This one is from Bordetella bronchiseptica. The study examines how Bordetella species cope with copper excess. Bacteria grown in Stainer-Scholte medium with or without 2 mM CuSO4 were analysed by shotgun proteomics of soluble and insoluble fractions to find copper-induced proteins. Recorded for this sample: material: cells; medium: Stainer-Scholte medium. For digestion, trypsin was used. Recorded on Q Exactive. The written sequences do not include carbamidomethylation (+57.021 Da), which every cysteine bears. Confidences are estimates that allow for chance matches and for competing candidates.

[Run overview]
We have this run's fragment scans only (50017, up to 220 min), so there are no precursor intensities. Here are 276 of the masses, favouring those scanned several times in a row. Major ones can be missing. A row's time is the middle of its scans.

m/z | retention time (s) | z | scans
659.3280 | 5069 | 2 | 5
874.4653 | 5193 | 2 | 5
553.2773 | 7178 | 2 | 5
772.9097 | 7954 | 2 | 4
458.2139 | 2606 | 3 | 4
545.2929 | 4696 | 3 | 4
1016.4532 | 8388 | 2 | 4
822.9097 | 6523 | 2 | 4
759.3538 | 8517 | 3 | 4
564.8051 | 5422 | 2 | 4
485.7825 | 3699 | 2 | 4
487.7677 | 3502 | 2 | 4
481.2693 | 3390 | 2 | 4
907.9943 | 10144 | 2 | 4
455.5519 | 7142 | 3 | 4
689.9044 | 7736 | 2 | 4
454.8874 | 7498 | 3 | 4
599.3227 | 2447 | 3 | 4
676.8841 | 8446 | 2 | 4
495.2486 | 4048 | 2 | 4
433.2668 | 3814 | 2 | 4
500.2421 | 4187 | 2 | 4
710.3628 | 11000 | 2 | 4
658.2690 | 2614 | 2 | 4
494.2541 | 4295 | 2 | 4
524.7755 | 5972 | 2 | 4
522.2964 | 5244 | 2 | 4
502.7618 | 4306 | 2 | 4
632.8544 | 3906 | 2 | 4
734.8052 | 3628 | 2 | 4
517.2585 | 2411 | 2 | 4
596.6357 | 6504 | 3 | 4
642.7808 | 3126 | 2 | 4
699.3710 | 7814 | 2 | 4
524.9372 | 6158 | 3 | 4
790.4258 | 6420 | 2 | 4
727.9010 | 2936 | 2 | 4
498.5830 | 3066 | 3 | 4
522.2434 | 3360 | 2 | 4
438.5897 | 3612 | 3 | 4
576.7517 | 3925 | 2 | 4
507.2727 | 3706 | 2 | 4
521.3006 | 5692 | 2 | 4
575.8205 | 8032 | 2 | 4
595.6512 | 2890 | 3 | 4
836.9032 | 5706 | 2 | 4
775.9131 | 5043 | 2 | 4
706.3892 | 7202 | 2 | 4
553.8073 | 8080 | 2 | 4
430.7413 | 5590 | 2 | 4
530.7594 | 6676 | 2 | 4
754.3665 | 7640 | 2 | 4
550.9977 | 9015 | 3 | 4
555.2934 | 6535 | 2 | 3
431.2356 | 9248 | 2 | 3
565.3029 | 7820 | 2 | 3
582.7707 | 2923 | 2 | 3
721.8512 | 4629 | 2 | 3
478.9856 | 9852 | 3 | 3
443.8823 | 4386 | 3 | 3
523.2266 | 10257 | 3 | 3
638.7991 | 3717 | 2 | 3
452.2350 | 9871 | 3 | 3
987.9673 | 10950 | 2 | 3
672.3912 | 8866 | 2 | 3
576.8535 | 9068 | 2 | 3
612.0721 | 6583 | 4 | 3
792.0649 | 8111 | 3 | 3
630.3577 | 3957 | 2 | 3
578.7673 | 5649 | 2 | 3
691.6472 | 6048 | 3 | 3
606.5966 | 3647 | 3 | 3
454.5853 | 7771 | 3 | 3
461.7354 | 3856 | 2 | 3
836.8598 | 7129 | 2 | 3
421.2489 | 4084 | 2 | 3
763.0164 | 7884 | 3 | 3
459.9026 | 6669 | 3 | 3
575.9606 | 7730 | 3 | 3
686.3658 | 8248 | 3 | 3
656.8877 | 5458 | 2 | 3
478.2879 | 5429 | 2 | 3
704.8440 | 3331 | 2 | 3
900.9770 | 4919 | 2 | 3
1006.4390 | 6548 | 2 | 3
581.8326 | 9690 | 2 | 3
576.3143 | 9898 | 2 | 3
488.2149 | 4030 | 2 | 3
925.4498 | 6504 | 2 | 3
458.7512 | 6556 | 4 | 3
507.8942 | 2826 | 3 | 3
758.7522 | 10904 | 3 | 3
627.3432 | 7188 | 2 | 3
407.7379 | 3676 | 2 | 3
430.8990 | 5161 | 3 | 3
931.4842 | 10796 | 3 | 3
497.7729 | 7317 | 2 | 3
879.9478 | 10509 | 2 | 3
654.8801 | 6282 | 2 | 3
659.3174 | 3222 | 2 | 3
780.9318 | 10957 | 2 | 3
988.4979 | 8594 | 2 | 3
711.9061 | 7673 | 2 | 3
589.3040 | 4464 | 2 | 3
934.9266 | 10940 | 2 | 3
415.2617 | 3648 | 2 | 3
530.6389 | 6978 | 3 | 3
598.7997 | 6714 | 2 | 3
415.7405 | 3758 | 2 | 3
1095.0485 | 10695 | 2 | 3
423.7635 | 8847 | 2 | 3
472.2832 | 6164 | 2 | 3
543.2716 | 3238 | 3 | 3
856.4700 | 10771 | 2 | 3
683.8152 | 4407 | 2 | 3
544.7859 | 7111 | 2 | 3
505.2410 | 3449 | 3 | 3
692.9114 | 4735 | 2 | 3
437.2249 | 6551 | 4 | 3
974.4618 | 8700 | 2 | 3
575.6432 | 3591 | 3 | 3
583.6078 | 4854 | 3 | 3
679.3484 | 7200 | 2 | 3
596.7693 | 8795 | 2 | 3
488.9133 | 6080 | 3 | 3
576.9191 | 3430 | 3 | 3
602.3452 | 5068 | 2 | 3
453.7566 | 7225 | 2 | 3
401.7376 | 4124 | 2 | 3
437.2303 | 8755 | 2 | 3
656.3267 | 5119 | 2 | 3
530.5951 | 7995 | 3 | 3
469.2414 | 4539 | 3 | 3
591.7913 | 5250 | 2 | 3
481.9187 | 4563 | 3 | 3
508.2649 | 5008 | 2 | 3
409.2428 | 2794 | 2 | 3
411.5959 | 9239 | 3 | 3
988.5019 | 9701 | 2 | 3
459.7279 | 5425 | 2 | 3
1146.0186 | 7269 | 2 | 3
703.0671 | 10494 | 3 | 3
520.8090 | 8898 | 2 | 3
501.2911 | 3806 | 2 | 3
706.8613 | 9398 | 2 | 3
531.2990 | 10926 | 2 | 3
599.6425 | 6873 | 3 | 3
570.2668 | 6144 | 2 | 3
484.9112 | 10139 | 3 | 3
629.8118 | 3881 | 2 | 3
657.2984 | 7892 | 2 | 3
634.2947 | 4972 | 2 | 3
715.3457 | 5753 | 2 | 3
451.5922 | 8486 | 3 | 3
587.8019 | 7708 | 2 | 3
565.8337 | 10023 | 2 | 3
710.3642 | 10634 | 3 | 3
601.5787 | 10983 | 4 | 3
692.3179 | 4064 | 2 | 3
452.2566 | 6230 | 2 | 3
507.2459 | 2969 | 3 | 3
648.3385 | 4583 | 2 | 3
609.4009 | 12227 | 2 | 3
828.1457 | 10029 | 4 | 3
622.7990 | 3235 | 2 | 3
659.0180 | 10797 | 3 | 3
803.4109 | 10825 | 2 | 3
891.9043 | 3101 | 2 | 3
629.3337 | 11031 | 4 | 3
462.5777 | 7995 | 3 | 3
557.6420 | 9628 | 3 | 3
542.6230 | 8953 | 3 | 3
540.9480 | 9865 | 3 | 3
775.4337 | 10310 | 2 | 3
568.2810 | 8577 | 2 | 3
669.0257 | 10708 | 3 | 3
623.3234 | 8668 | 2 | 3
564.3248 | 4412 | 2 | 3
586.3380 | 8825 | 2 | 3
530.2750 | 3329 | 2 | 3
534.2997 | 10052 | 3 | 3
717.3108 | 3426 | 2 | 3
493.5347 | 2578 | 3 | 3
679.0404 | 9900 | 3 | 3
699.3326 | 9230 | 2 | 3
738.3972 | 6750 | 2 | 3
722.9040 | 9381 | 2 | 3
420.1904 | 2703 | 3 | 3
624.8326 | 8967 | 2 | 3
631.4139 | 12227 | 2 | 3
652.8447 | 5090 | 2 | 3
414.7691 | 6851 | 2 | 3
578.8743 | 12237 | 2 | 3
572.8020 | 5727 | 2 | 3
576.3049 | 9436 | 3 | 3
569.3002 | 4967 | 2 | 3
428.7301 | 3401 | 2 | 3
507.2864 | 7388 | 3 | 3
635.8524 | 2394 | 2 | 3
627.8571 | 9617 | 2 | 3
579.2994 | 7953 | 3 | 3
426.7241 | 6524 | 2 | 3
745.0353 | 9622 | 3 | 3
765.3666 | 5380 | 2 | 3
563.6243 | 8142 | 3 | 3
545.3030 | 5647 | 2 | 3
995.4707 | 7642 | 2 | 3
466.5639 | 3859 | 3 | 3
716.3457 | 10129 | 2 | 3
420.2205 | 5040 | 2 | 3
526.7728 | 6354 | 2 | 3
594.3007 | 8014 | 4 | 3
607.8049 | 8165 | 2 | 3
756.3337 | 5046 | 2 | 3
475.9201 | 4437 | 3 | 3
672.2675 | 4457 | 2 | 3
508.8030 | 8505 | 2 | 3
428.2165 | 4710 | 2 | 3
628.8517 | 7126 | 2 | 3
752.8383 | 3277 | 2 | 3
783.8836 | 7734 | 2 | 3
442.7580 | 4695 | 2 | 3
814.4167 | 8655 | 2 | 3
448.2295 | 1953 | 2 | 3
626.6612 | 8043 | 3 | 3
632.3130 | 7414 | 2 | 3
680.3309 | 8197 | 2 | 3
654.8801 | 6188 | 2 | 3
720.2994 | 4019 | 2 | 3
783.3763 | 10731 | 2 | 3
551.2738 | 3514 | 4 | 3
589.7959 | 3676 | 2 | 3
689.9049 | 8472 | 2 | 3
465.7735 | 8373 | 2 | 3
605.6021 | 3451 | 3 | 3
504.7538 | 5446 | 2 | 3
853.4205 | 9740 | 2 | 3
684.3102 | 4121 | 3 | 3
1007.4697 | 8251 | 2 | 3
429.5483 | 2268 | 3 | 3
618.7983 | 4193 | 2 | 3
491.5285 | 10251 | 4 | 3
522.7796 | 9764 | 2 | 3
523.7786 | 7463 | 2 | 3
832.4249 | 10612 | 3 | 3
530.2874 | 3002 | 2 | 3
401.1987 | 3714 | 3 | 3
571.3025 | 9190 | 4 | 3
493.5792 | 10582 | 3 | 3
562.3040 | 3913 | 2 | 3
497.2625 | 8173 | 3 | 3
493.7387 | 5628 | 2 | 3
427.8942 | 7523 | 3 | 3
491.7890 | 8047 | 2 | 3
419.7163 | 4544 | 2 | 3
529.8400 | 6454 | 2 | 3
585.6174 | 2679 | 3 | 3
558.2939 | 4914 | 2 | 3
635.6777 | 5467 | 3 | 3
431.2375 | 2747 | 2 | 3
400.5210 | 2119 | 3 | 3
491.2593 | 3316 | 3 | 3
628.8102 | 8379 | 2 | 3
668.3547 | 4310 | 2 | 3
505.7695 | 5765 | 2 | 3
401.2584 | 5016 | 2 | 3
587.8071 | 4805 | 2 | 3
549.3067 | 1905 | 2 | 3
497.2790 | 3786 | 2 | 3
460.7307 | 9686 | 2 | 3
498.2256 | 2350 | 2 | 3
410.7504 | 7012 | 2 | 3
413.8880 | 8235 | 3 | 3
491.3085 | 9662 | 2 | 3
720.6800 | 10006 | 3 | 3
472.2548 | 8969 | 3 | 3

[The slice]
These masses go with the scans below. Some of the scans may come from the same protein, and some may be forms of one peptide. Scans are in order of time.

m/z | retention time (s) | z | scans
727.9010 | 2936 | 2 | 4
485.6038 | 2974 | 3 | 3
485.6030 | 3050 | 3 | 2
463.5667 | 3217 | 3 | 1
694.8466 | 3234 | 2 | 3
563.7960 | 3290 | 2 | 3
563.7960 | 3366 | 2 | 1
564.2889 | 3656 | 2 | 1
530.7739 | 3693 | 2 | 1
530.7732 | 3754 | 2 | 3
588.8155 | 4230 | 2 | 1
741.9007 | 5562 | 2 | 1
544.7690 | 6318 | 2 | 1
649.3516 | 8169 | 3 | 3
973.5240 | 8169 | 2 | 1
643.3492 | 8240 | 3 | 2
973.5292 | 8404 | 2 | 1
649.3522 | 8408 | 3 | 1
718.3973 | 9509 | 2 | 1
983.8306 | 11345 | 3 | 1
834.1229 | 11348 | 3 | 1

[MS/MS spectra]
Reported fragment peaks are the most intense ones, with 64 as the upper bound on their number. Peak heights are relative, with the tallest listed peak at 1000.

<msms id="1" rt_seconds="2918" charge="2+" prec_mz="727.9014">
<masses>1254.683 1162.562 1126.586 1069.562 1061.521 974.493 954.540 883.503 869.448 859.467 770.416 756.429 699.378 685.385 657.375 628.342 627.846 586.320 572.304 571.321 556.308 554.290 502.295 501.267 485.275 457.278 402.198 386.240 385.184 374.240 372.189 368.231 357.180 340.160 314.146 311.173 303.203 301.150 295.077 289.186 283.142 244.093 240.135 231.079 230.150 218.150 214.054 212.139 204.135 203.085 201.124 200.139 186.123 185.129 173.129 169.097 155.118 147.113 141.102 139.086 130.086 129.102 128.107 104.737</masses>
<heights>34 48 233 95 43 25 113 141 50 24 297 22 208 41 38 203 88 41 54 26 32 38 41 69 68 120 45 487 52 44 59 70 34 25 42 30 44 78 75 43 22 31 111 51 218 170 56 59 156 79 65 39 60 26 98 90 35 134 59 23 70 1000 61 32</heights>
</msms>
Possible peptides:
- VTKGDALAAGNAPAAK (prob. 99%)
Source protein: Dihydrolipoyllysine-residue succinyltransferase component of 2-oxoglutarate dehydrogenase complex (odhB, A0A0H3LYV3)
Peak identities: 129.102 y1-18 | 386.240 b4 | 770.416 y9 | 1126.586 y13 | 230.150 internal-TK | 699.378 y8 | 628.342 y7 | 218.150 y2 | 883.503 y10 | 147.113 y1 | 457.278 y5 | 954.540 y11 | 240.135 internal-APA | 173.129 a2 | 1069.562 b12 | 169.097 internal-AP | 627.846 y14^2 | 301.150 internal-KGD | 130.086 y1-17 | 368.231 b4-18 | 501.267 b5 | 201.124 b2 | 186.123 internal-KG | 212.139 internal-TK-18 | 141.102 internal-AP-28 | 372.189 internal-KGDA | 572.304 b6 | 402.198 internal-TKGD | 289.186 y3 | 314.146 internal-AAGN | 685.385 b7 | 200.139 y2-18 | 554.290 b6-18 | 357.180 internal-GDAL | 1254.683 y14 | 244.093 internal-GDA | 311.173 internal-APAA | 571.321 y6 | 185.129 internal-AL | 340.160 internal-GNAP | 756.429 b8 | 283.142 internal-NAP
Likely interfering peptide: M(ox)M(ox)TSDTQQGAAVGK [z=2] - 204.135 y2 | 295.077 b2 | 303.203 y3 | 374.240 y4 | 502.295 y6 | 859.467 y9 | 974.493 y10 | 1061.521 y11

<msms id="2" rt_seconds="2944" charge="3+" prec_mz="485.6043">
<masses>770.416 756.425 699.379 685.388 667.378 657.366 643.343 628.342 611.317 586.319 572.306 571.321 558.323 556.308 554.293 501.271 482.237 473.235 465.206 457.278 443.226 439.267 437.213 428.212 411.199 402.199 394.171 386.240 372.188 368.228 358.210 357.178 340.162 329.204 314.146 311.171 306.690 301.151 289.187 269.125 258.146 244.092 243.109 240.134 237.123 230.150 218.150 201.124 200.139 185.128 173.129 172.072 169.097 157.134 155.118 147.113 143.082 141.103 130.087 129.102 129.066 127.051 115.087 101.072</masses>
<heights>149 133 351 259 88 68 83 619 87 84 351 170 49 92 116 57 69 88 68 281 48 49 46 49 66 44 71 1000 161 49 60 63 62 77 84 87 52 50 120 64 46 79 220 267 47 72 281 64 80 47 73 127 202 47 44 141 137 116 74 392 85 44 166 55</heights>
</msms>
The same neutral mass as scan 1, at another charge and at about the same time. The peaks in common include that scan's y1, y2, y3, y5, y6, y7, y8 and y9.
Possible peptides:
- VTKGDALAAGNAPAAK (prob. 99%)
Source protein: Dihydrolipoyllysine-residue succinyltransferase component of 2-oxoglutarate dehydrogenase complex (odhB, A0A0H3LYV3)
Peak identities: 386.240 b4 | 628.342 y7 | 129.102 y1-18 | 699.379 y8 | 572.306 b6 | 218.150 y2 | 457.278 y5 | 240.134 internal-APA | 685.388 b7 | 243.109 internal-AGN | 169.097 internal-AP | 571.321 y6 | 115.087 internal-AA-28 | 372.188 internal-KGDA | 770.416 y9 | 147.113 y1 | 143.082 internal-AA | 756.425 b8 | 172.072 internal-GN | 289.187 y3 | 141.103 internal-AP-28 | 554.293 b6-18 | 667.378 b7-18 | 611.317 y7-17 | 311.171 internal-APAA | 129.066 internal-AG | 314.146 internal-AAGN | 200.139 y2-18 | 244.092 internal-GDA | 130.087 y1-17 | 173.129 a2 | 230.150 internal-TK | 201.124 b2 | 357.178 internal-GDAL | 340.162 internal-GNAP | 501.271 b5 | 101.072 internal-AG-28 | 301.151 internal-KGD | 368.228 b4-18 | 185.128 internal-AL | 157.134 internal-AL-28 | 402.199 internal-TKGD

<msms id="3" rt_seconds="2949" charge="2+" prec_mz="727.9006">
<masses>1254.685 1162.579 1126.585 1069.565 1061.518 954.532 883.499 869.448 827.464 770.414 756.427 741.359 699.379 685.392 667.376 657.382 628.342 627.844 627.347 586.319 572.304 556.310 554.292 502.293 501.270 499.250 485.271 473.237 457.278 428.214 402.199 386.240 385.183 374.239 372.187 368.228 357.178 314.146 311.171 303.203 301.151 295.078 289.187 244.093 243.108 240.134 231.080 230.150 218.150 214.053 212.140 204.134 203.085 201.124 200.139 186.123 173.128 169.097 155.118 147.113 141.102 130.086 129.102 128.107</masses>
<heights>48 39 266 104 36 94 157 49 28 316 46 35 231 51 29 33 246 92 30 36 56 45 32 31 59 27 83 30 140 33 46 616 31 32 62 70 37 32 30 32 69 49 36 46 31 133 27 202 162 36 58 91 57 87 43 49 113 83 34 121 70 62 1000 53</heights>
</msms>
Same precursor as scan 1. Recurring here: that scan's y7, y8, y9, y10, y11, y13, y14 and y14^2.
Possible peptides:
- VTKGDALAAGNAPAAK (prob. 99%)
Source protein: Dihydrolipoyllysine-residue succinyltransferase component of 2-oxoglutarate dehydrogenase complex (odhB, A0A0H3LYV3)
Peak identities: 129.102 y1-18 | 386.240 b4 | 770.414 y9 | 1126.585 y13 | 628.342 y7 | 699.379 y8 | 230.150 internal-TK | 218.150 y2 | 883.499 y10 | 457.278 y5 | 240.134 internal-APA | 147.113 y1 | 173.128 a2 | 1069.565 b12 | 954.532 y11 | 627.844 y14^2 | 201.124 b2 | 169.097 internal-AP | 141.102 internal-AP-28 | 368.228 b4-18 | 301.151 internal-KGD | 372.187 internal-KGDA | 130.086 y1-17 | 501.270 b5 | 212.140 internal-TK-18 | 572.304 b6 | 685.392 b7 | 186.123 internal-KG | 1254.685 y14 | 244.093 internal-GDA | 756.427 b8 | 402.199 internal-TKGD | 200.139 y2-18 | 357.178 internal-GDAL | 289.187 y3 | 554.292 b6-18 | 314.146 internal-AAGN | 243.108 internal-AGN | 311.171 internal-APAA | 667.376 b7-18 | 827.464 b9

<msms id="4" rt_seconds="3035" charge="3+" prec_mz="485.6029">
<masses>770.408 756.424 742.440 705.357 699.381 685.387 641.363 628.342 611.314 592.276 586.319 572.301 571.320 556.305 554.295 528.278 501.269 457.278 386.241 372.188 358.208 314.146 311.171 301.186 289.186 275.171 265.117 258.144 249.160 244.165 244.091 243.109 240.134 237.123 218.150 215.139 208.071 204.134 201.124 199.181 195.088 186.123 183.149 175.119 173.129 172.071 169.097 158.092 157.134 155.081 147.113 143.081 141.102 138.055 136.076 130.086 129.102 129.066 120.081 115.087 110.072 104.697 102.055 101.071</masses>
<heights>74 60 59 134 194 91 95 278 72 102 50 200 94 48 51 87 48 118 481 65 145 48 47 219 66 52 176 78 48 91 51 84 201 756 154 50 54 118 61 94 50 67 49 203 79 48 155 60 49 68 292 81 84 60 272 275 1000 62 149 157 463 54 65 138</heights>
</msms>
Same neutral mass as scan 3, in a different charge state. The peaks in common include scan 3's b8, y1, y2, y3, y5, y7, y8 and y9.
Possible peptides:
- VTKGDALAAGNAPAAK (prob. 99%)
Source protein: Dihydrolipoyllysine-residue succinyltransferase component of 2-oxoglutarate dehydrogenase complex (odhB, A0A0H3LYV3)
Peak identities: 129.102 y1-18 | 386.241 b4 | 147.113 y1 | 628.342 y7 | 130.086 y1-17 | 240.134 internal-APA | 572.301 b6 | 699.381 y8 | 218.150 y2 | 457.278 y5 | 571.320 y6 | 685.387 b7 | 243.109 internal-AGN | 173.129 a2 | 770.408 y9 | 611.314 y7-17 | 289.186 y3 | 372.188 internal-KGDA | 201.124 b2 | 756.424 b8 | 244.091 internal-GDA | 554.295 b6-18 | 501.269 b5 | 314.146 internal-AAGN | 311.171 internal-APAA

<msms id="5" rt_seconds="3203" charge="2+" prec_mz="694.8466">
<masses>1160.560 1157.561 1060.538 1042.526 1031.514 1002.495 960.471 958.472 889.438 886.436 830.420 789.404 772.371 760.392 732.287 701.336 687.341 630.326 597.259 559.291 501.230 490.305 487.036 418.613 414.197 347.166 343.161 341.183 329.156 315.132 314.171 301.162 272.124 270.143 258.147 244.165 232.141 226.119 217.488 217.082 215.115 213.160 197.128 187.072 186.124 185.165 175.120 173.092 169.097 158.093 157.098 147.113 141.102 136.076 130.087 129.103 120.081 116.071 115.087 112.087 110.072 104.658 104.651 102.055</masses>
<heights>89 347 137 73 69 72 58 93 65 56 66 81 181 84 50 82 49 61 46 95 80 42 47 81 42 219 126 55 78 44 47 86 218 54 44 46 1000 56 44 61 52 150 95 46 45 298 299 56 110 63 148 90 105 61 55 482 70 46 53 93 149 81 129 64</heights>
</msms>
Possible peptides:
- GVDAASVAGTGRDGR (prob. 99%)
Source protein: Dihydrolipoyllysine-residue succinyltransferase component of 2-oxoglutarate dehydrogenase complex (odhB, A0A0H3LYV3)
Peak identities: 232.141 y2 | 129.103 a2 | 1157.561 b13 | 175.120 y1 | 347.166 y3 | 272.124 b3 | 772.371 y8-17 | 157.098 b2 | 343.161 b4 | 559.291 y12^2 | 112.087 imm. R-17 | 958.472 y10-17 | 701.336 y7-17 | 789.404 y8 | 501.230 b6 | 329.156 y3-18 | 1042.526 b12 | 158.093 y1-17 | 886.436 b11 | 215.115 y2-17 | 187.072 internal-DA | 258.147 internal-ASV | 414.197 b5

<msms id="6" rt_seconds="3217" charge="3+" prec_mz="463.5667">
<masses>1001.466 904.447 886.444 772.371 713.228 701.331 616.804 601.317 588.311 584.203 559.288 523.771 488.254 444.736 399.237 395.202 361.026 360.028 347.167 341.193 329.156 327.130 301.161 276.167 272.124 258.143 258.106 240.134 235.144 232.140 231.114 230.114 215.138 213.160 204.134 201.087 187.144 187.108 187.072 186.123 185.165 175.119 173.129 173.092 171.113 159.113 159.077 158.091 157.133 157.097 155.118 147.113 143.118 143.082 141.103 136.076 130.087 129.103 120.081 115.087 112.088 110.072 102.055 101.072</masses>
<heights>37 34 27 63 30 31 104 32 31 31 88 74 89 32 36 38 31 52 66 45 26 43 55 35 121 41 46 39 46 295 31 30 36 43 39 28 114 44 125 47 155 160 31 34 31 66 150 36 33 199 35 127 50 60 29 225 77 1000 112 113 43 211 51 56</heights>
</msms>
The same neutral mass as scan 5, in a different charge state and at about the same time. Recurring here: scan 5's b2, b3, y1, y2, y3 and y12^2.
Possible peptides:
- GVDAASVAGTGRDGR (prob. 99%)
Source protein: Dihydrolipoyllysine-residue succinyltransferase component of 2-oxoglutarate dehydrogenase complex (odhB, A0A0H3LYV3)
Peak identities: 129.103 a2 | 232.140 y2 | 157.097 b2 | 175.119 y1 | 159.077 internal-AS | 187.072 internal-DA | 272.124 b3 | 115.087 internal-AA-28 | 616.804 y13^2 | 488.254 y10^2 | 559.288 y12^2 | 523.771 y11^2 | 159.113 internal-SV-28 | 347.167 y3 | 772.371 y8-17 | 143.082 internal-AA | 143.118 internal-VA-28 | 258.106 internal-DAA | 187.108 internal-SV | 112.088 imm. R-17 | 258.143 internal-ASV | 240.134 internal-ASV-18 | 395.202 y8^2 | 158.091 y1-17 | 444.736 y9^2 | 171.113 internal-VA | 701.331 y7-17 | 230.114 internal-AAS | 329.156 y3-18

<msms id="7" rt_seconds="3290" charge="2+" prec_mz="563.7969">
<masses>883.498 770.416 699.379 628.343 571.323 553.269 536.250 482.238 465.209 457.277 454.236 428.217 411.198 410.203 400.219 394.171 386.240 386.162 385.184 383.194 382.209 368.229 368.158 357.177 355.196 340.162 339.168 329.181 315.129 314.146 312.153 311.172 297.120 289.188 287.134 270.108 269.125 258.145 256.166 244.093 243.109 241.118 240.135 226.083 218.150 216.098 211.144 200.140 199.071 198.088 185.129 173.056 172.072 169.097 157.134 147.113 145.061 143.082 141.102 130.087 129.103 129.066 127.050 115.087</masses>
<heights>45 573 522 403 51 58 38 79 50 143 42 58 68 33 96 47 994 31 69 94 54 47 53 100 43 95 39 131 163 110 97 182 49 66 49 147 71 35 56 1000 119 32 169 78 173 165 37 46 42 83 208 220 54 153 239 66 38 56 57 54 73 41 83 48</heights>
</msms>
Against scan 3, the neutral mass is about 328.21 Da lighter. Recurring here: scan 3's y1, y2, y3, y5, y7, y8, y9 and y10. Moved by the same mass: scan 3's b5 to 173.056 (b2 here), b6 to 244.093 (b3 here), b7 to 357.177 (b4 here), b8 to 428.217 (b5 here).
Possible peptides:
- GDALAAGNAPAAK (prob. 99%)
Source protein: Dihydrolipoyllysine-residue succinyltransferase component of 2-oxoglutarate dehydrogenase complex (odhB, A0A0H3LYV3)
Peak identities: 244.093 b3 | 386.240 y4 | 770.416 y9 | 699.379 y8 | 628.343 y7 | 157.134 internal-AL-28 | 173.056 b2 | 185.129 internal-AL | 311.172 internal-APAA | 218.150 y2 | 240.135 internal-APA | 216.098 a3 | 169.097 internal-AP | 457.277 y5 | 329.181 a4 | 243.109 internal-AGN | 314.146 internal-AAGN | 357.177 b4 | 400.219 a5 | 340.162 internal-GNAP | 226.083 b3-18 | 129.103 y1-18 | 289.188 y3 | 147.113 y1 | 428.217 b5 | 141.102 internal-AP-28 | 256.166 internal-ALA | 143.082 internal-AA | 130.087 y1-17 | 172.072 internal-GN | 571.323 y6 | 115.087 internal-AA-28 | 368.229 y4-18 | 200.140 y2-18 | 883.498 y10 | 129.066 internal-AG | 339.168 b4-18 | 145.061 a2 | 410.203 b5-18

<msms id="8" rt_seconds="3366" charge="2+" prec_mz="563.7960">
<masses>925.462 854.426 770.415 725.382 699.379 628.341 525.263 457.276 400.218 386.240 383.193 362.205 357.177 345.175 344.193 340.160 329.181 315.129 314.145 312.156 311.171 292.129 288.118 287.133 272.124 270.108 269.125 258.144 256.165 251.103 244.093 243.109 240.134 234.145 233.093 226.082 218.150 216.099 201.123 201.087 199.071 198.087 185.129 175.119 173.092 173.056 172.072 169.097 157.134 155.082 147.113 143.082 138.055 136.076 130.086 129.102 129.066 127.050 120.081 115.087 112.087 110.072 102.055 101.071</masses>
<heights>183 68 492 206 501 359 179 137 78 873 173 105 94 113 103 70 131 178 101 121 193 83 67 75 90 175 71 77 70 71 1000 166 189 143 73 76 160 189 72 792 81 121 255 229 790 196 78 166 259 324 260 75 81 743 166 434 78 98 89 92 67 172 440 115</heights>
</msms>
Same precursor as scan 7. Shared peaks include scan 7's b4, y1, y2, y4, y5, y7, y8 and y9.
Possible peptides:
- GDALAAGNAPAAK (prob. 99%)
Source protein: Dihydrolipoyllysine-residue succinyltransferase component of 2-oxoglutarate dehydrogenase complex (odhB, A0A0H3LYV3)
Peak identities: 244.093 b3 | 386.240 y4 | 699.379 y8 | 770.415 y9 | 129.102 y1-18 | 628.341 y7 | 147.113 y1 | 173.056 b2 | 311.171 internal-APAA | 216.099 a3 | 240.134 internal-APA | 130.086 y1-17 | 243.109 internal-AGN | 218.150 y2 | 457.276 y5 | 329.181 a4 | 314.145 internal-AAGN | 357.177 b4 | 226.082 b3-18 | 201.123 y2-17 | 340.160 internal-GNAP | 256.165 internal-ALA

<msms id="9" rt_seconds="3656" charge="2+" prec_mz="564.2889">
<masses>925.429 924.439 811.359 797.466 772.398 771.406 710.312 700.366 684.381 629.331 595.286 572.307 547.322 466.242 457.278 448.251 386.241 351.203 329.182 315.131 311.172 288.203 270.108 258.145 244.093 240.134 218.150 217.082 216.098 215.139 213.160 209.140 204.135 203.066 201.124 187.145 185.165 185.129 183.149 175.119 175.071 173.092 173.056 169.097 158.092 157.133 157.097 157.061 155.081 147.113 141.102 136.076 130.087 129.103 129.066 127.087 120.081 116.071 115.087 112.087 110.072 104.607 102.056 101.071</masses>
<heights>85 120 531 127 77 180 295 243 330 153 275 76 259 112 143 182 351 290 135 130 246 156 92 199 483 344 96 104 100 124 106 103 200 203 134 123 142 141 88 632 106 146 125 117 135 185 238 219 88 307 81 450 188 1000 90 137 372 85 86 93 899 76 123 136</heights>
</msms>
Compared with scan 7, the neutral mass is about 0.98 Da heavier. The peaks in common include that scan's b2, b3, y1, y2, y4 and y5. Shifted by that mass: scan 7's y6 to 572.307, y7 to 629.331, y8 to 700.366, y9 to 771.406.
Possible peptides:
- GDALAAGN(deam)APAAK (prob. 99%)
Source protein: Dihydrolipoyllysine-residue succinyltransferase component of 2-oxoglutarate dehydrogenase complex (odhB, A0A0H3LYV3)
Peak identities: 129.103 y1-18 | 244.093 b3 | 386.241 y4 | 147.113 y1 | 700.366 y8 | 130.087 y1-17 | 771.406 y9 | 629.331 y7 | 457.278 y5 | 201.124 y2-17 | 173.056 b2 | 216.098 a3 | 218.150 y2 | 572.307 y6

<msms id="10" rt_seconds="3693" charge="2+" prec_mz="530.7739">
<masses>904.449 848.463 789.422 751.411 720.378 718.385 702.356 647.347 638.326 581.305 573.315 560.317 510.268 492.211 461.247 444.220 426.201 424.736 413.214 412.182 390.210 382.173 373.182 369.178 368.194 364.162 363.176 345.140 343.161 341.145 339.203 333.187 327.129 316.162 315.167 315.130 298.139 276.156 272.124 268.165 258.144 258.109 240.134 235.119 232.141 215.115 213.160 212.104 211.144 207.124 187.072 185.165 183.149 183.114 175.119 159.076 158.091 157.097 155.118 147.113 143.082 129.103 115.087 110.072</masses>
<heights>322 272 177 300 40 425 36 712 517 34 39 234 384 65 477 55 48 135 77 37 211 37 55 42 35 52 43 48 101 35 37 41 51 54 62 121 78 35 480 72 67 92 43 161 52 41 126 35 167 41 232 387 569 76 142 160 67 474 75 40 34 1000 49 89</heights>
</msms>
Against scan 6, the neutral mass is about 328.15 Da lighter. Shared peaks include scan 6's b2, b3, y1 and y2.
Possible peptides:
- GVDAASVAGTGR (prob. 99%)
Source protein: Dihydrolipoyllysine-residue succinyltransferase component of 2-oxoglutarate dehydrogenase complex (odhB, A0A0H3LYV3)
Peak identities: 129.103 a2 | 647.347 y7 | 272.124 b3 | 461.247 y5 | 157.097 b2 | 718.385 y8 | 904.449 y10 | 560.317 y6 | 187.072 internal-DA | 390.210 y4 | 789.422 y9 | 159.076 internal-AS | 175.119 y1 | 343.161 b4 | 258.109 internal-DAA | 158.091 y1-17 | 258.144 internal-ASV | 315.167 a4 | 373.182 y4-17 | 444.220 y5-17 | 316.162 y3-17 | 232.141 y2 | 115.087 internal-AA-28 | 345.140 internal-DAAS | 240.134 internal-ASV-18 | 215.115 y2-17 | 333.187 y3 | 143.082 internal-AA
Likely interfering peptide: IVPLGAPHEK [z=2] - 147.113 y1 | 213.160 b2 | 276.156 y2 | 413.214 y3 | 510.268 y4 | 581.305 y5 | 638.326 y6 | 751.411 y7 | 848.463 y8

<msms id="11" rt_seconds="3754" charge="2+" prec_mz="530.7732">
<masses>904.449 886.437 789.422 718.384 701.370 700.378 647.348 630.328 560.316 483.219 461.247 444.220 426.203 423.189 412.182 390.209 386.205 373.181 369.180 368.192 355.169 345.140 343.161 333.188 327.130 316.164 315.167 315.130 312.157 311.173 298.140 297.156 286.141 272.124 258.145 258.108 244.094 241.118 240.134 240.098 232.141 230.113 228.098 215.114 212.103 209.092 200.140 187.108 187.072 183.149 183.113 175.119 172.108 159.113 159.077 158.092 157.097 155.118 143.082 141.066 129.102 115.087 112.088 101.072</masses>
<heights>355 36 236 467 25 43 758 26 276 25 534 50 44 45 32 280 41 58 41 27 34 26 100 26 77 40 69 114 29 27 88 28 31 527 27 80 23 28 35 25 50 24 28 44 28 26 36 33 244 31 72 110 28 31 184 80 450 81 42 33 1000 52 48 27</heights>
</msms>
Same precursor as scan 10. Shared peaks include scan 10's y3, y4, y5, y6, y7, y8, y9 and y10.
Possible peptides:
- GVDAASVAGTGR (prob. 99%)
Source protein: Dihydrolipoyllysine-residue succinyltransferase component of 2-oxoglutarate dehydrogenase complex (odhB, A0A0H3LYV3)
Peak identities: 129.102 a2 | 647.348 y7 | 461.247 y5 | 272.124 b3 | 718.384 y8 | 157.097 b2 | 904.449 y10 | 390.209 y4 | 560.316 y6 | 187.072 internal-DA | 789.422 y9 | 159.077 internal-AS | 175.119 y1 | 343.161 b4 | 158.092 y1-17 | 258.108 internal-DAA | 315.167 a4 | 373.181 y4-17 | 115.087 internal-AA-28 | 444.220 y5-17 | 232.141 y2 | 112.088 imm. R-17 | 215.114 y2-17 | 700.378 y8-18 | 143.082 internal-AA | 386.205 y9-18^2 | 316.164 y3-17 | 240.134 internal-ASV-18 | 187.108 internal-SV | 141.066 internal-AS-18 | 286.141 internal-VDA | 159.113 internal-SV-28 | 212.103 internal-AAS-18 | 258.145 internal-ASV | 333.188 y3 | 345.140 internal-DAAS | 483.219 b6-18 | 230.113 internal-AAS

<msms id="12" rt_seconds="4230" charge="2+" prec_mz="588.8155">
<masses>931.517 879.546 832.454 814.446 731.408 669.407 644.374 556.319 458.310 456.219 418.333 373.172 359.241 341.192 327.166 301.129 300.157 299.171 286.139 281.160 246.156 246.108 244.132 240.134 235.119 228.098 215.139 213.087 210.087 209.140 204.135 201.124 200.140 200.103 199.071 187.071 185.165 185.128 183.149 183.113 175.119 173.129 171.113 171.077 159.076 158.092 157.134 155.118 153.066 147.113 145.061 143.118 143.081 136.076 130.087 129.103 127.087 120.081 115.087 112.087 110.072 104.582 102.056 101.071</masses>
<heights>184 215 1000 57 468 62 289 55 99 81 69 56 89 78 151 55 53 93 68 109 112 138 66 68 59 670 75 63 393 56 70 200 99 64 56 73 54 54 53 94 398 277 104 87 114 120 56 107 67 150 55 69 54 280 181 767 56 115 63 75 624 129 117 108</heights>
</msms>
Possible peptides:
- GSTVTSGEVIAR (prob. 99%)
Source protein: Dihydrolipoyllysine-residue succinyltransferase component of 2-oxoglutarate dehydrogenase complex (odhB, A0A0H3LYV3)
Peak identities: 832.454 y8 | 228.098 b3-18 | 731.408 y7 | 175.119 y1 | 644.374 y6 | 931.517 y9 | 327.166 b4-18 | 246.108 b3 | 158.092 y1-17 | 102.056 imm. E | 246.156 y2 | 458.310 y4 | 359.241 y3 | 112.087 imm. R-17 | 286.139 internal-GEV | 814.446 y8-18 | 373.172 internal-SGEV | 145.061 b2

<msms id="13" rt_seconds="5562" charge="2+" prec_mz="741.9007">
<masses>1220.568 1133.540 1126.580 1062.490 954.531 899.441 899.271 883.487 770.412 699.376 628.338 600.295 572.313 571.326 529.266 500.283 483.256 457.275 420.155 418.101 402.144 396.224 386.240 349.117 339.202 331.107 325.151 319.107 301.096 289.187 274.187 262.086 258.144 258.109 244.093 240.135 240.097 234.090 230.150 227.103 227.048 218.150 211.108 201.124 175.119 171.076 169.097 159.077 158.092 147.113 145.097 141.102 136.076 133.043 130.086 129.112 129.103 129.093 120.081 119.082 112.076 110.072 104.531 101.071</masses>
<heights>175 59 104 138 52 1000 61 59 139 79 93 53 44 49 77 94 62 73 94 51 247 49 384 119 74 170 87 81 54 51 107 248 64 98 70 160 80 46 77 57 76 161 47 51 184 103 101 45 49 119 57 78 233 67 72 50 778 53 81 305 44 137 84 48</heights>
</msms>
Relative to scan 2, this peptide measures about 28.00 Da heavier. The peaks in common include that scan's y1, y2, y3, y5, y6, y7, y8 and y9. Shifted by that mass: that scan's b5 to 529.266, b6 to 600.295.
Possible peptides:
- (fo)-VTKGDALAAGNAPAAK (prob. 90%)
Source protein: Dihydrolipoyllysine-residue succinyltransferase component of 2-oxoglutarate dehydrogenase complex (odhB, A0A0H3LYV3)
Peak identities: 129.103 y1-18 | 386.240 y4 | 218.150 y2 | 240.135 internal-APA | 770.412 y9 | 147.113 y1 | 1126.580 y13 | 628.338 y7 | 699.376 y8 | 529.266 b5 | 339.202 b3-18 | 457.275 y5 | 130.086 y1-17 | 244.093 internal-GDA | 883.487 y10 | 600.295 b6 | 954.531 y11 | 289.187 y3 | 201.124 a2 | 396.224 b4-18 | 571.326 y6 | 211.108 b2-18

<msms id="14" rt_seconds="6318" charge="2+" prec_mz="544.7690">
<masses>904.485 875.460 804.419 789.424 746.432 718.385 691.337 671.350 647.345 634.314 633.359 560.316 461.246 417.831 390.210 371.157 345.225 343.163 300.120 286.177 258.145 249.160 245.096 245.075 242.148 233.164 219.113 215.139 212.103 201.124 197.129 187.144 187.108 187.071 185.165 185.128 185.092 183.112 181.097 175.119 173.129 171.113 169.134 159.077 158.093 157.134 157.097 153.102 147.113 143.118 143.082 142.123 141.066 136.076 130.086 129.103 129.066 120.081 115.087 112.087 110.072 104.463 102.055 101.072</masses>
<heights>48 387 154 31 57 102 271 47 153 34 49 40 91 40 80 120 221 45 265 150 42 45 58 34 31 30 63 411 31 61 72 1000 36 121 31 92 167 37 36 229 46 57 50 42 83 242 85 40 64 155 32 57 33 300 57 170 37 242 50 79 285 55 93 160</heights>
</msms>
Against scan 10, the neutral mass is about 27.99 Da heavier. Recurring here: that scan's y1, y4, y5, y6, y7, y8 and y9. Shifted by that mass: that scan's b2 to 185.092, b3 to 300.120, b4 to 371.157.
Possible peptides:
- (fo)-GVDAASVAGTGR (prob. 85%)
Source protein: Dihydrolipoyllysine-residue succinyltransferase component of 2-oxoglutarate dehydrogenase complex (odhB, A0A0H3LYV3)
Peak identities: 300.120 b3 | 175.119 y1 | 185.092 b2 | 647.345 y7 | 371.157 b4 | 718.385 y8 | 461.246 y5 | 157.097 a2 | 158.093 y1-17 | 390.210 y4 | 112.087 imm. R-17 | 343.163 a4 | 560.316 y6 | 789.424 y9

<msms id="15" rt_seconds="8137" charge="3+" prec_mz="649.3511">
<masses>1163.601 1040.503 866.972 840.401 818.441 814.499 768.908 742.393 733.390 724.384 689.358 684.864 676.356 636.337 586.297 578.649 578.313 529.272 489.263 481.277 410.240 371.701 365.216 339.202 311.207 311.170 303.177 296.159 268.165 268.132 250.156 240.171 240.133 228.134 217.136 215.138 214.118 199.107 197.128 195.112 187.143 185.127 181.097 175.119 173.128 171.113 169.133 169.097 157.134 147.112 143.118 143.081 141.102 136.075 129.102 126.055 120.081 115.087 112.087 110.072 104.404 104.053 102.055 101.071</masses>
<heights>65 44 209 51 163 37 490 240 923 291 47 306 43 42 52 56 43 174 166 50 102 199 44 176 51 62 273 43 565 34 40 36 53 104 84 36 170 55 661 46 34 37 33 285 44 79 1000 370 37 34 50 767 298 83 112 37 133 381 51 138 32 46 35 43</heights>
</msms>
Possible peptides:
- AAAPVAPPTLSLDGRPEQR (prob. 99%)
Source protein: Dihydrolipoyllysine-residue succinyltransferase component of 2-oxoglutarate dehydrogenase complex (odhB, A0A0H3LYV3)
Peak identities: 169.133 internal-PV-28 | 733.390 y13^2 | 143.081 b2 | 197.128 internal-PV | 268.165 internal-APV | 768.908 y14^2 | 115.087 a2 | 169.097 internal-AP | 684.864 y12^2 | 141.102 internal-AP-28 | 724.384 y6-18 | 175.119 y1 | 303.177 y2 | 742.393 y6 | 866.972 y16^2 | 371.701 y6^2 | 339.202 internal-AAPV | 529.272 y4 | 214.118 b3 | 818.441 y15^2 | 410.240 b5 | 171.113 internal-VA | 311.170 b4 | 578.649 y16^3+i | 199.107 internal-PT | 240.133 internal-AAP | 840.401 y7-17 | 112.087 imm. R-17 | 143.118 internal-VA-28 | 481.277 b6 | 195.112 internal-PP | 365.216 internal-PVAP | 1040.503 y9-17 | 101.071 imm. Q | 296.159 internal-PPT | 578.313 y16^3 | 676.356 y12-17^2 | 636.337 y11^2 | 215.138 internal-TL | 102.055 imm. E | 187.143 internal-TL-28 | 181.097 internal-PT-18

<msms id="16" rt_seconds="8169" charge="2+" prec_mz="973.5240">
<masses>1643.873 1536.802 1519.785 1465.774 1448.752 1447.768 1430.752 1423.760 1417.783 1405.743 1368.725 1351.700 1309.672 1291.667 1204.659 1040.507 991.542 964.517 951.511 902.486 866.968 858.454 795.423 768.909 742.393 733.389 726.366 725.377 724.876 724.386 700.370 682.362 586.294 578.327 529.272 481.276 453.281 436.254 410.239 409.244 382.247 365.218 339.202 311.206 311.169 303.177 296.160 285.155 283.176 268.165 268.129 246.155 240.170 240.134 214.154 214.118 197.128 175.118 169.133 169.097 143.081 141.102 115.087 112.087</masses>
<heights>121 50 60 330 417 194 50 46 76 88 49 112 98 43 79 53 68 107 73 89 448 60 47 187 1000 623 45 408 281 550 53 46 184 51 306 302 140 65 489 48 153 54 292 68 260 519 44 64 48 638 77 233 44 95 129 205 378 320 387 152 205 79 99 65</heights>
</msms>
Same neutral mass as scan 15, in a different charge state. The peaks in common include that scan's b6, y1, y2, y4, y6, y13^2, y14^2 and y16^2.
Possible peptides:
- AAAPVAPPTLSLDGRPEQR (prob. 99%)
Source protein: Dihydrolipoyllysine-residue succinyltransferase component of 2-oxoglutarate dehydrogenase complex (odhB, A0A0H3LYV3)
Peak identities: 742.393 y6 | 268.165 internal-APV | 733.389 y13^2 | 724.386 y6-18 | 303.177 y2 | 410.239 b5 | 866.968 y16^2 | 1448.752 y13-17 | 725.377 y13-17^2+i | 169.133 internal-PV-28 | 197.128 internal-PV | 1465.774 y13 | 175.118 y1 | 529.272 y4 | 481.276 b6 | 339.202 internal-AAPV | 724.876 y13-17^2 | 311.169 b4 | 214.118 b3 | 143.081 b2 | 1447.768 y13-18 | 768.909 y14^2 | 382.247 a5 | 169.097 internal-AP | 453.281 a6 | 1643.873 b17 | 1351.700 y12-17 | 964.517 precursor-18^2 | 115.087 a2 | 240.134 internal-AAP | 902.486 y17^2 | 1204.659 b13 | 141.102 internal-AP-28 | 1417.783 b15 | 112.087 imm. R-17 | 1519.785 y14-17 | 858.454 y16-17^2 | 365.218 internal-PVAP | 1040.507 y9-17 | 578.327 b7 | 1536.802 y14 | 1368.725 y12 | 409.244 internal-PPTL | 283.176 a4 | 296.160 internal-PPT

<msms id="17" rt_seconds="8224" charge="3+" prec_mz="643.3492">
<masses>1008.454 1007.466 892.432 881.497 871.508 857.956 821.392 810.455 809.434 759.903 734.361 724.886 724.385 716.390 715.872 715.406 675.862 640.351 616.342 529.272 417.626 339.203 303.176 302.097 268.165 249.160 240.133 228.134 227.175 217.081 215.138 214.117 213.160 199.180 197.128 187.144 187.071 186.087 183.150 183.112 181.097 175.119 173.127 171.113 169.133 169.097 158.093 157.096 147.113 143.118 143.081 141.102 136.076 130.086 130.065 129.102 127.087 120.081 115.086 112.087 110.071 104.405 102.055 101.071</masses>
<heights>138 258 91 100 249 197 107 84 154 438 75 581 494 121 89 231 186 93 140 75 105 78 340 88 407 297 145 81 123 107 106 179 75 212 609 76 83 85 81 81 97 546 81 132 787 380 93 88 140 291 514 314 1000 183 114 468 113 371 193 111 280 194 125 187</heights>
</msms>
Relative to scan 15, the neutral mass is about 18.01 Da lighter. Shared peaks include scan 15's b2, b3, y1, y2 and y4. Shifted by that mass, divided by the ion's charge: scan 15's y12^2 to 675.862, y13^2 to 724.385, y14^2 to 759.903, y15^2 to 809.434, y16^2 to 857.956.
Possible peptides:
- AAAPVAPPTLSLD(-h2o)GRPEQR (prob. 75%)
- AAAPVAPPT(-h2o)LSLDGRPEQR (prob. 5%)
- AAAPVAPPTLS(-h2o)LDGRPEQR (prob. 5%)
Too few site-determining ions to place the modification firmly.
Source protein: Dihydrolipoyllysine-residue succinyltransferase component of 2-oxoglutarate dehydrogenase complex (odhB, A0A0H3LYV3)
Peak identities (top candidate): 724.886 y13^2+i | 175.119 y1 | 143.081 b2 | 724.385 y13^2 | 759.903 y14^2 | 268.165 internal-APV | 303.176 y2 | 871.508 b10-18 | 857.956 y16^2 | 115.086 a2 | 101.071 imm. Q | 675.862 y12^2 | 214.117 b3 | 809.434 y15^2 | 240.133 internal-AAP | 102.055 imm. E | 112.087 imm. R-17 | 821.392 y7-18 | 158.093 y1-17 | 715.872 y13-17^2 | 339.203 internal-AAPV | 529.272 y4

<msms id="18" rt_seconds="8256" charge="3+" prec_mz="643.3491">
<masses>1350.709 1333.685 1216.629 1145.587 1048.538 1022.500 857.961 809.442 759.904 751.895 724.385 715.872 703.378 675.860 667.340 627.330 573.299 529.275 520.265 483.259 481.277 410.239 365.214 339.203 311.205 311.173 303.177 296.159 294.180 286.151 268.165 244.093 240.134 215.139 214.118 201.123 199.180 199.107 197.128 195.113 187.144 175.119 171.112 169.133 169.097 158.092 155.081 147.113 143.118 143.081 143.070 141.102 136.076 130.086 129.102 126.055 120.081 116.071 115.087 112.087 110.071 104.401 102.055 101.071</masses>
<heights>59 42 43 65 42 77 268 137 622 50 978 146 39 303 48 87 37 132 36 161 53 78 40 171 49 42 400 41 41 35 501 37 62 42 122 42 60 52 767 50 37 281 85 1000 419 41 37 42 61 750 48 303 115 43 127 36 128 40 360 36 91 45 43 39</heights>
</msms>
Against scan 15, this peptide measures about 18.01 Da lighter. The peaks in common include that scan's b2, b3, b4, b5, b6, y1, y2 and y4. Moved by the same mass, divided by the ion's charge: that scan's y11^2 to 627.330, y12^2 to 675.860, y13^2 to 724.385, y14^2 to 759.904, y15^2 to 809.442.
Possible peptides:
- AAAPVAPPTLSLD(-h2o)GRPEQR (prob. 80%)
- AAAPVAPPTLS(-h2o)LDGRPEQR (prob. 5%)
Too few site-determining ions to place the modification firmly.
Source protein: Dihydrolipoyllysine-residue succinyltransferase component of 2-oxoglutarate dehydrogenase complex (odhB, A0A0H3LYV3)
Peak identities (top candidate): 169.133 internal-PV-28 | 724.385 y13^2 | 197.128 internal-PV | 143.081 b2 | 759.904 y14^2 | 268.165 internal-APV | 169.097 internal-AP | 303.177 y2 | 115.087 a2 | 141.102 internal-AP-28 | 675.860 y12^2 | 175.119 y1 | 857.961 y16^2 | 339.203 internal-AAPV | 715.872 y13-17^2 | 809.442 y15^2 | 529.275 y4 | 214.118 b3 | 627.330 y11^2 | 171.112 internal-VA | 410.239 b5 | 1022.500 y9-17 | 240.134 internal-AAP | 143.118 internal-VA-28 | 1350.709 y12 | 481.277 b6 | 199.107 internal-PT | 195.113 internal-PP | 667.340 y12-17^2 | 102.055 imm. E | 215.139 internal-TL | 201.123 internal-LS | 311.173 b4 | 1333.685 y12-17 | 296.159 internal-PPT | 158.092 y1-17 | 101.071 imm. Q | 187.144 internal-TL-28 | 520.265 y9^2 | 112.087 imm. R-17 | 286.151 y2-17

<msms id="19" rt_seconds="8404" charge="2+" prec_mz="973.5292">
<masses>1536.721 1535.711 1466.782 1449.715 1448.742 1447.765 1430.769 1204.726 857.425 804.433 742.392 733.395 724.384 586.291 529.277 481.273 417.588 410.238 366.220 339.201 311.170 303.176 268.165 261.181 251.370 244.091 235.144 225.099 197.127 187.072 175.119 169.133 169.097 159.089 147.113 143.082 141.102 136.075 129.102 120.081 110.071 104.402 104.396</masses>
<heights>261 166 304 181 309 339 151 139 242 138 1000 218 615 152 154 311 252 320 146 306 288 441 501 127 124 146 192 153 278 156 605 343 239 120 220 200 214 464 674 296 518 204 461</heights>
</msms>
The same precursor as scan 16, but 4 min later. Recurring here: scan 16's b4, b5, b6, y1, y2, y4, y6 and y13^2.
Possible peptides:
- AAAPVAPPTLSLDGRPEQR (prob. 99%)
Source protein: Dihydrolipoyllysine-residue succinyltransferase component of 2-oxoglutarate dehydrogenase complex (odhB, A0A0H3LYV3)
Peak identities: 742.392 y6 | 724.384 y6-18 | 175.119 y1 | 268.165 internal-APV | 303.176 y2 | 1447.765 y13-18 | 410.238 b5 | 481.273 b6 | 1448.742 y13-17 | 339.201 internal-AAPV | 311.170 b4 | 857.425 y7 | 733.395 y13^2 | 143.082 b2 | 529.277 y4

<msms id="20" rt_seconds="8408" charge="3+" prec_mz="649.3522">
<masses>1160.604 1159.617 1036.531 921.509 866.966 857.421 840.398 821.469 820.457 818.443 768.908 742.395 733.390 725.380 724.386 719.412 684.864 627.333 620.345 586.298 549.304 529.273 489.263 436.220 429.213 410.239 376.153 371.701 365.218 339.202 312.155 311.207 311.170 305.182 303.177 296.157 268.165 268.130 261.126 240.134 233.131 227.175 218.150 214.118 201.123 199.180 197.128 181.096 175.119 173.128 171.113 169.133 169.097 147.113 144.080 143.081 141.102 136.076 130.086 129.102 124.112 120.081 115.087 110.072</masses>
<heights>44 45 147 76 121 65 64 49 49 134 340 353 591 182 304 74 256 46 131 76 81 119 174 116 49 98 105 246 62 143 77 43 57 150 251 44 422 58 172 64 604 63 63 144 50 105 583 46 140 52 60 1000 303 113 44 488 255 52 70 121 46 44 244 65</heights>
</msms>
The same neutral mass as scan 16, in a different charge state, but 4 min later. The peaks in common include that scan's b5, y1, y2, y4, y6, y13^2, y14^2 and y16^2.
Possible peptides:
- AAAPVAPPTLSLDGRPEQR (prob. 99%)
Source protein: Dihydrolipoyllysine-residue succinyltransferase component of 2-oxoglutarate dehydrogenase complex (odhB, A0A0H3LYV3)
Peak identities: 169.133 internal-PV-28 | 733.390 y13^2 | 197.128 internal-PV | 143.081 b2 | 268.165 internal-APV | 742.395 y6 | 768.908 y14^2 | 724.386 y6-18 | 169.097 internal-AP | 684.864 y12^2 | 141.102 internal-AP-28 | 303.177 y2 | 371.701 y6^2 | 115.087 a2 | 214.118 b3 | 339.202 internal-AAPV | 175.119 y1 | 818.443 y15^2 | 866.966 y16^2 | 529.273 y4 | 410.239 b5 | 857.421 y7 | 240.134 internal-AAP | 840.398 y7-17 | 365.218 internal-PVAP | 171.113 internal-VA | 311.170 b4 | 173.128 internal-LS-28 | 201.123 internal-LS | 429.213 y7^2 | 627.333 y11-18^2 | 296.157 internal-PPT
Likely interfering peptide: M(ox)LDTTVALMSAK [z=2] - 147.113 y1 | 218.150 y2 | 261.126 b2 | 305.182 y3 | 376.153 b3 | 436.220 y4 | 549.304 y5 | 620.345 y6 | 719.412 y7 | 820.457 y8 | 921.509 y9 | 1036.531 y10

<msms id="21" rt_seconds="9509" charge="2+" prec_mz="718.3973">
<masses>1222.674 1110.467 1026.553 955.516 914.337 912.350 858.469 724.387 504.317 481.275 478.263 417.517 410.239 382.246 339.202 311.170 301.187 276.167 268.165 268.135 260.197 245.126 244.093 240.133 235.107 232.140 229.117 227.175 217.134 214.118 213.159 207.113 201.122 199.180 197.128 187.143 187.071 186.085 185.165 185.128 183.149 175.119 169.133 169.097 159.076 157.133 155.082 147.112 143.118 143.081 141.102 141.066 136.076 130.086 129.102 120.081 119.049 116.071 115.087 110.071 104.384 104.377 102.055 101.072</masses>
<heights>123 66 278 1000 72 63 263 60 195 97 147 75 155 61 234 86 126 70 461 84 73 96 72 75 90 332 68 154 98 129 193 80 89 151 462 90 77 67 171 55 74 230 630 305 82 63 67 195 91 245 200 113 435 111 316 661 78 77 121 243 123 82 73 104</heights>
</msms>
Against scan 15, this peptide measures about 510.25 Da lighter. Recurring here: that scan's b2, b3, b4, b5, b6 and y1. Moved by the same mass, divided by the ion's charge: that scan's y6 to 232.140 (y2 here), y13^2 to 478.263 (y9^2 here).
Possible peptides:
- AAAPVAPPTLSLDGR (prob. 99%)
Source protein: Dihydrolipoyllysine-residue succinyltransferase component of 2-oxoglutarate dehydrogenase complex (odhB, A0A0H3LYV3)
Peak identities: 955.516 y9 | 268.165 internal-APV | 232.140 y2 | 1026.553 y10 | 858.469 y8 | 143.081 b2 | 339.202 internal-AAPV | 175.119 y1 | 410.239 b5 | 478.263 y9^2 | 214.118 b3 | 1222.674 y12 | 115.087 a2 | 481.275 b6 | 311.170 b4 | 240.133 internal-AAP | 382.246 a5

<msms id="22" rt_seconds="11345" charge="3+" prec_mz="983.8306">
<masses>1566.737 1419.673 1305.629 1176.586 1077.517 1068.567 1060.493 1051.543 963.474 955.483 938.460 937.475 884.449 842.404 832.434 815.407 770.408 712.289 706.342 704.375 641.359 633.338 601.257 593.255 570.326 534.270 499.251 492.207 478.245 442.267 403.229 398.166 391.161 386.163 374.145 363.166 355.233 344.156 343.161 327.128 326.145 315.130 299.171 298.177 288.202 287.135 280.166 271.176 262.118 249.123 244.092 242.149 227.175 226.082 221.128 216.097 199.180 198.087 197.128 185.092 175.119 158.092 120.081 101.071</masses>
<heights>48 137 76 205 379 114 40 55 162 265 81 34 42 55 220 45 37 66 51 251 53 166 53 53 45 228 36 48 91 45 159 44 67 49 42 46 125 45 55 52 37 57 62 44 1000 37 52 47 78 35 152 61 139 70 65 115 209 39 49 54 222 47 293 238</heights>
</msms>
Possible peptides:
- LLQSQAENAILTTFNEVNMQAVMDLR (prob. 99%)
Source protein: Dihydrolipoyllysine-residue succinyltransferase component of 2-oxoglutarate dehydrogenase complex (odhB, A0A0H3LYV3)
Peak identities: 288.202 y2 | 1077.517 y9 | 120.081 imm. F | 955.483 b9 | 704.375 y6 | 101.071 imm. Q | 534.270 y4 | 175.119 y1 | 832.434 y7 | 199.180 a2 | 1176.586 y10 | 633.338 y5 | 963.474 y8 | 403.229 y3 | 244.092 internal-EN | 227.175 b2 | 1419.673 y12 | 355.233 b3 | 216.097 internal-QS | 1068.567 b10 | 938.460 b9-17 | 262.118 internal-FN | 1305.629 y11 | 226.082 internal-EN-18 | 391.161 internal-FNE | 221.128 internal-TF-28 | 299.171 internal-NAI | 242.149 internal-LQ | 315.130 internal-AEN | 343.161 internal-NEV | 1051.543 b10-17 | 641.359 b6 | 492.207 internal-TFNE | 1566.737 y13 | 158.092 y1-17 | 271.176 y2-17 | 363.166 internal-TFN | 442.267 b4 | 815.407 y7-17 | 344.156 internal-QSQ | 570.326 b5 | 884.449 b8 | 1060.493 y9-17 | 198.087 internal-QS-18 | 770.408 b7 | 287.135 internal-SQA | 326.145 internal-QSQ-18 | 249.123 internal-TF | 937.475 b9-18

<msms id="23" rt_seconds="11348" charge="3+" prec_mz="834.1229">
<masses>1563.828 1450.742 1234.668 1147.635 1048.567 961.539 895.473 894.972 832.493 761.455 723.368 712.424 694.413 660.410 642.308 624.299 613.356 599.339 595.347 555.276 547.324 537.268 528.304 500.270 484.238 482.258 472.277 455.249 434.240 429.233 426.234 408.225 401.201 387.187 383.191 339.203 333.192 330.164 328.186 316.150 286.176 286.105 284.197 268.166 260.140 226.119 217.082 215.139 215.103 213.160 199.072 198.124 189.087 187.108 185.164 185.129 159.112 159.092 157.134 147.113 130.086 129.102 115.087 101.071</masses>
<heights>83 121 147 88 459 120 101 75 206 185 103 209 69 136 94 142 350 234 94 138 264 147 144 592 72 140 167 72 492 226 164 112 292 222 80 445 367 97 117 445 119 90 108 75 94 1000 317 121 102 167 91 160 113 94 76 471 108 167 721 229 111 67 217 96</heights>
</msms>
Possible peptides:
- AITDVLVPQLSESVSEATLLTWK (prob. 99%)
Source protein: Dihydrolipoyllysine-residue succinyltransferase component of 2-oxoglutarate dehydrogenase complex (odhB, A0A0H3LYV3)
Peak identities: 226.119 internal-PQ | 157.134 a2 | 500.270 b5 | 434.240 y3 | 185.129 b2 | 1048.567 y9 | 339.203 internal-PQL | 316.150 internal-TDV | 333.192 y2 | 613.356 b6 | 217.082 internal-TD | 401.201 b4 | 547.324 y4 | 147.113 y1 | 429.233 internal-ITDV | 387.187 internal-VSEA | 712.424 b7 | 832.493 y7 | 761.455 y6 | 159.092 imm. W | 213.160 internal-VL | 472.277 a5 | 426.234 internal-PQLS | 198.124 internal-PQ-28 | 1234.668 y11 | 482.258 b5-18 | 555.276 internal-PQLSE | 660.410 y5 | 1450.742 y13 | 215.139 internal-IT | 961.539 y8 | 286.176 b3 | 328.186 internal-DVL | 189.087 internal-TD-28 | 130.086 y1-17 | 159.112 internal-SV-28 | 215.103 internal-DV | 895.473 y16^2+i | 330.164 internal-ITD | 101.071 imm. Q | 187.108 internal-SV | 642.308 internal-PQLSES | 595.347 b6-18 | 199.072 internal-TD-18 | 1147.635 y10 | 1563.828 y14 | 383.191 b4-18 | 185.164 internal-VL-28 | 268.166 b3-18 | 894.972 y16^2 | 694.413 b7-18 | 129.102 y1-18

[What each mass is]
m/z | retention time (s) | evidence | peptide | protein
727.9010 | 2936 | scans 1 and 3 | VTKGDALAAGNAPAAK | odhB
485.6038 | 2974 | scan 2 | VTKGDALAAGNAPAAK | odhB
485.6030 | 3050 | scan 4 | VTKGDALAAGNAPAAK | odhB
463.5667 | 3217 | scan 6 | GVDAASVAGTGRDGR | odhB
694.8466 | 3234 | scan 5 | GVDAASVAGTGRDGR | odhB
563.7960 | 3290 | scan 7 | GDALAAGNAPAAK | odhB
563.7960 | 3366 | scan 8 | GDALAAGNAPAAK | odhB
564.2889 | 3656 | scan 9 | GDALAAGN(deam)APAAK | odhB
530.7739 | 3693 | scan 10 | GVDAASVAGTGR | odhB
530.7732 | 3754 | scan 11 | GVDAASVAGTGR | odhB
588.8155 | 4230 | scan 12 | GSTVTSGEVIAR | odhB
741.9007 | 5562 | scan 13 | (fo)-VTKGDALAAGNAPAAK | odhB
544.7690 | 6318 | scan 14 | (fo)-GVDAASVAGTGR | odhB
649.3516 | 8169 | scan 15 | AAAPVAPPTLSLDGRPEQR | odhB
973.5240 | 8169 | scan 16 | AAAPVAPPTLSLDGRPEQR | odhB
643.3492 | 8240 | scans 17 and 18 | AAAPVAPPTLSLD(-h2o)GRPEQR (site uncertain) | odhB
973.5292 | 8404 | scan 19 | AAAPVAPPTLSLDGRPEQR | odhB
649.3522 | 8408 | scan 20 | AAAPVAPPTLSLDGRPEQR | odhB
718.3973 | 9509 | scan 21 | AAAPVAPPTLSLDGR | odhB
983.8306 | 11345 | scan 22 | LLQSQAENAILTTFNEVNMQAVMDLR | odhB
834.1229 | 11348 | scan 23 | AITDVLVPQLSESVSEATLLTWK | odhB

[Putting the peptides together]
- Scans 1, 2, 3, 4, 5, 6, 7, 8, 9, 10, 11, 12, 13, 14, 15, 16, 17, 18, 19, 20, 21, 22 and 23: 9 peptides of Dihydrolipoyllysine-residue succinyltransferase component of 2-oxoglutarate dehydrogenase complex (odhB, A0A0H3LYV3). These scans cover residues 2-24, 65-76, 130-179 and 193-218 of its 406 residues.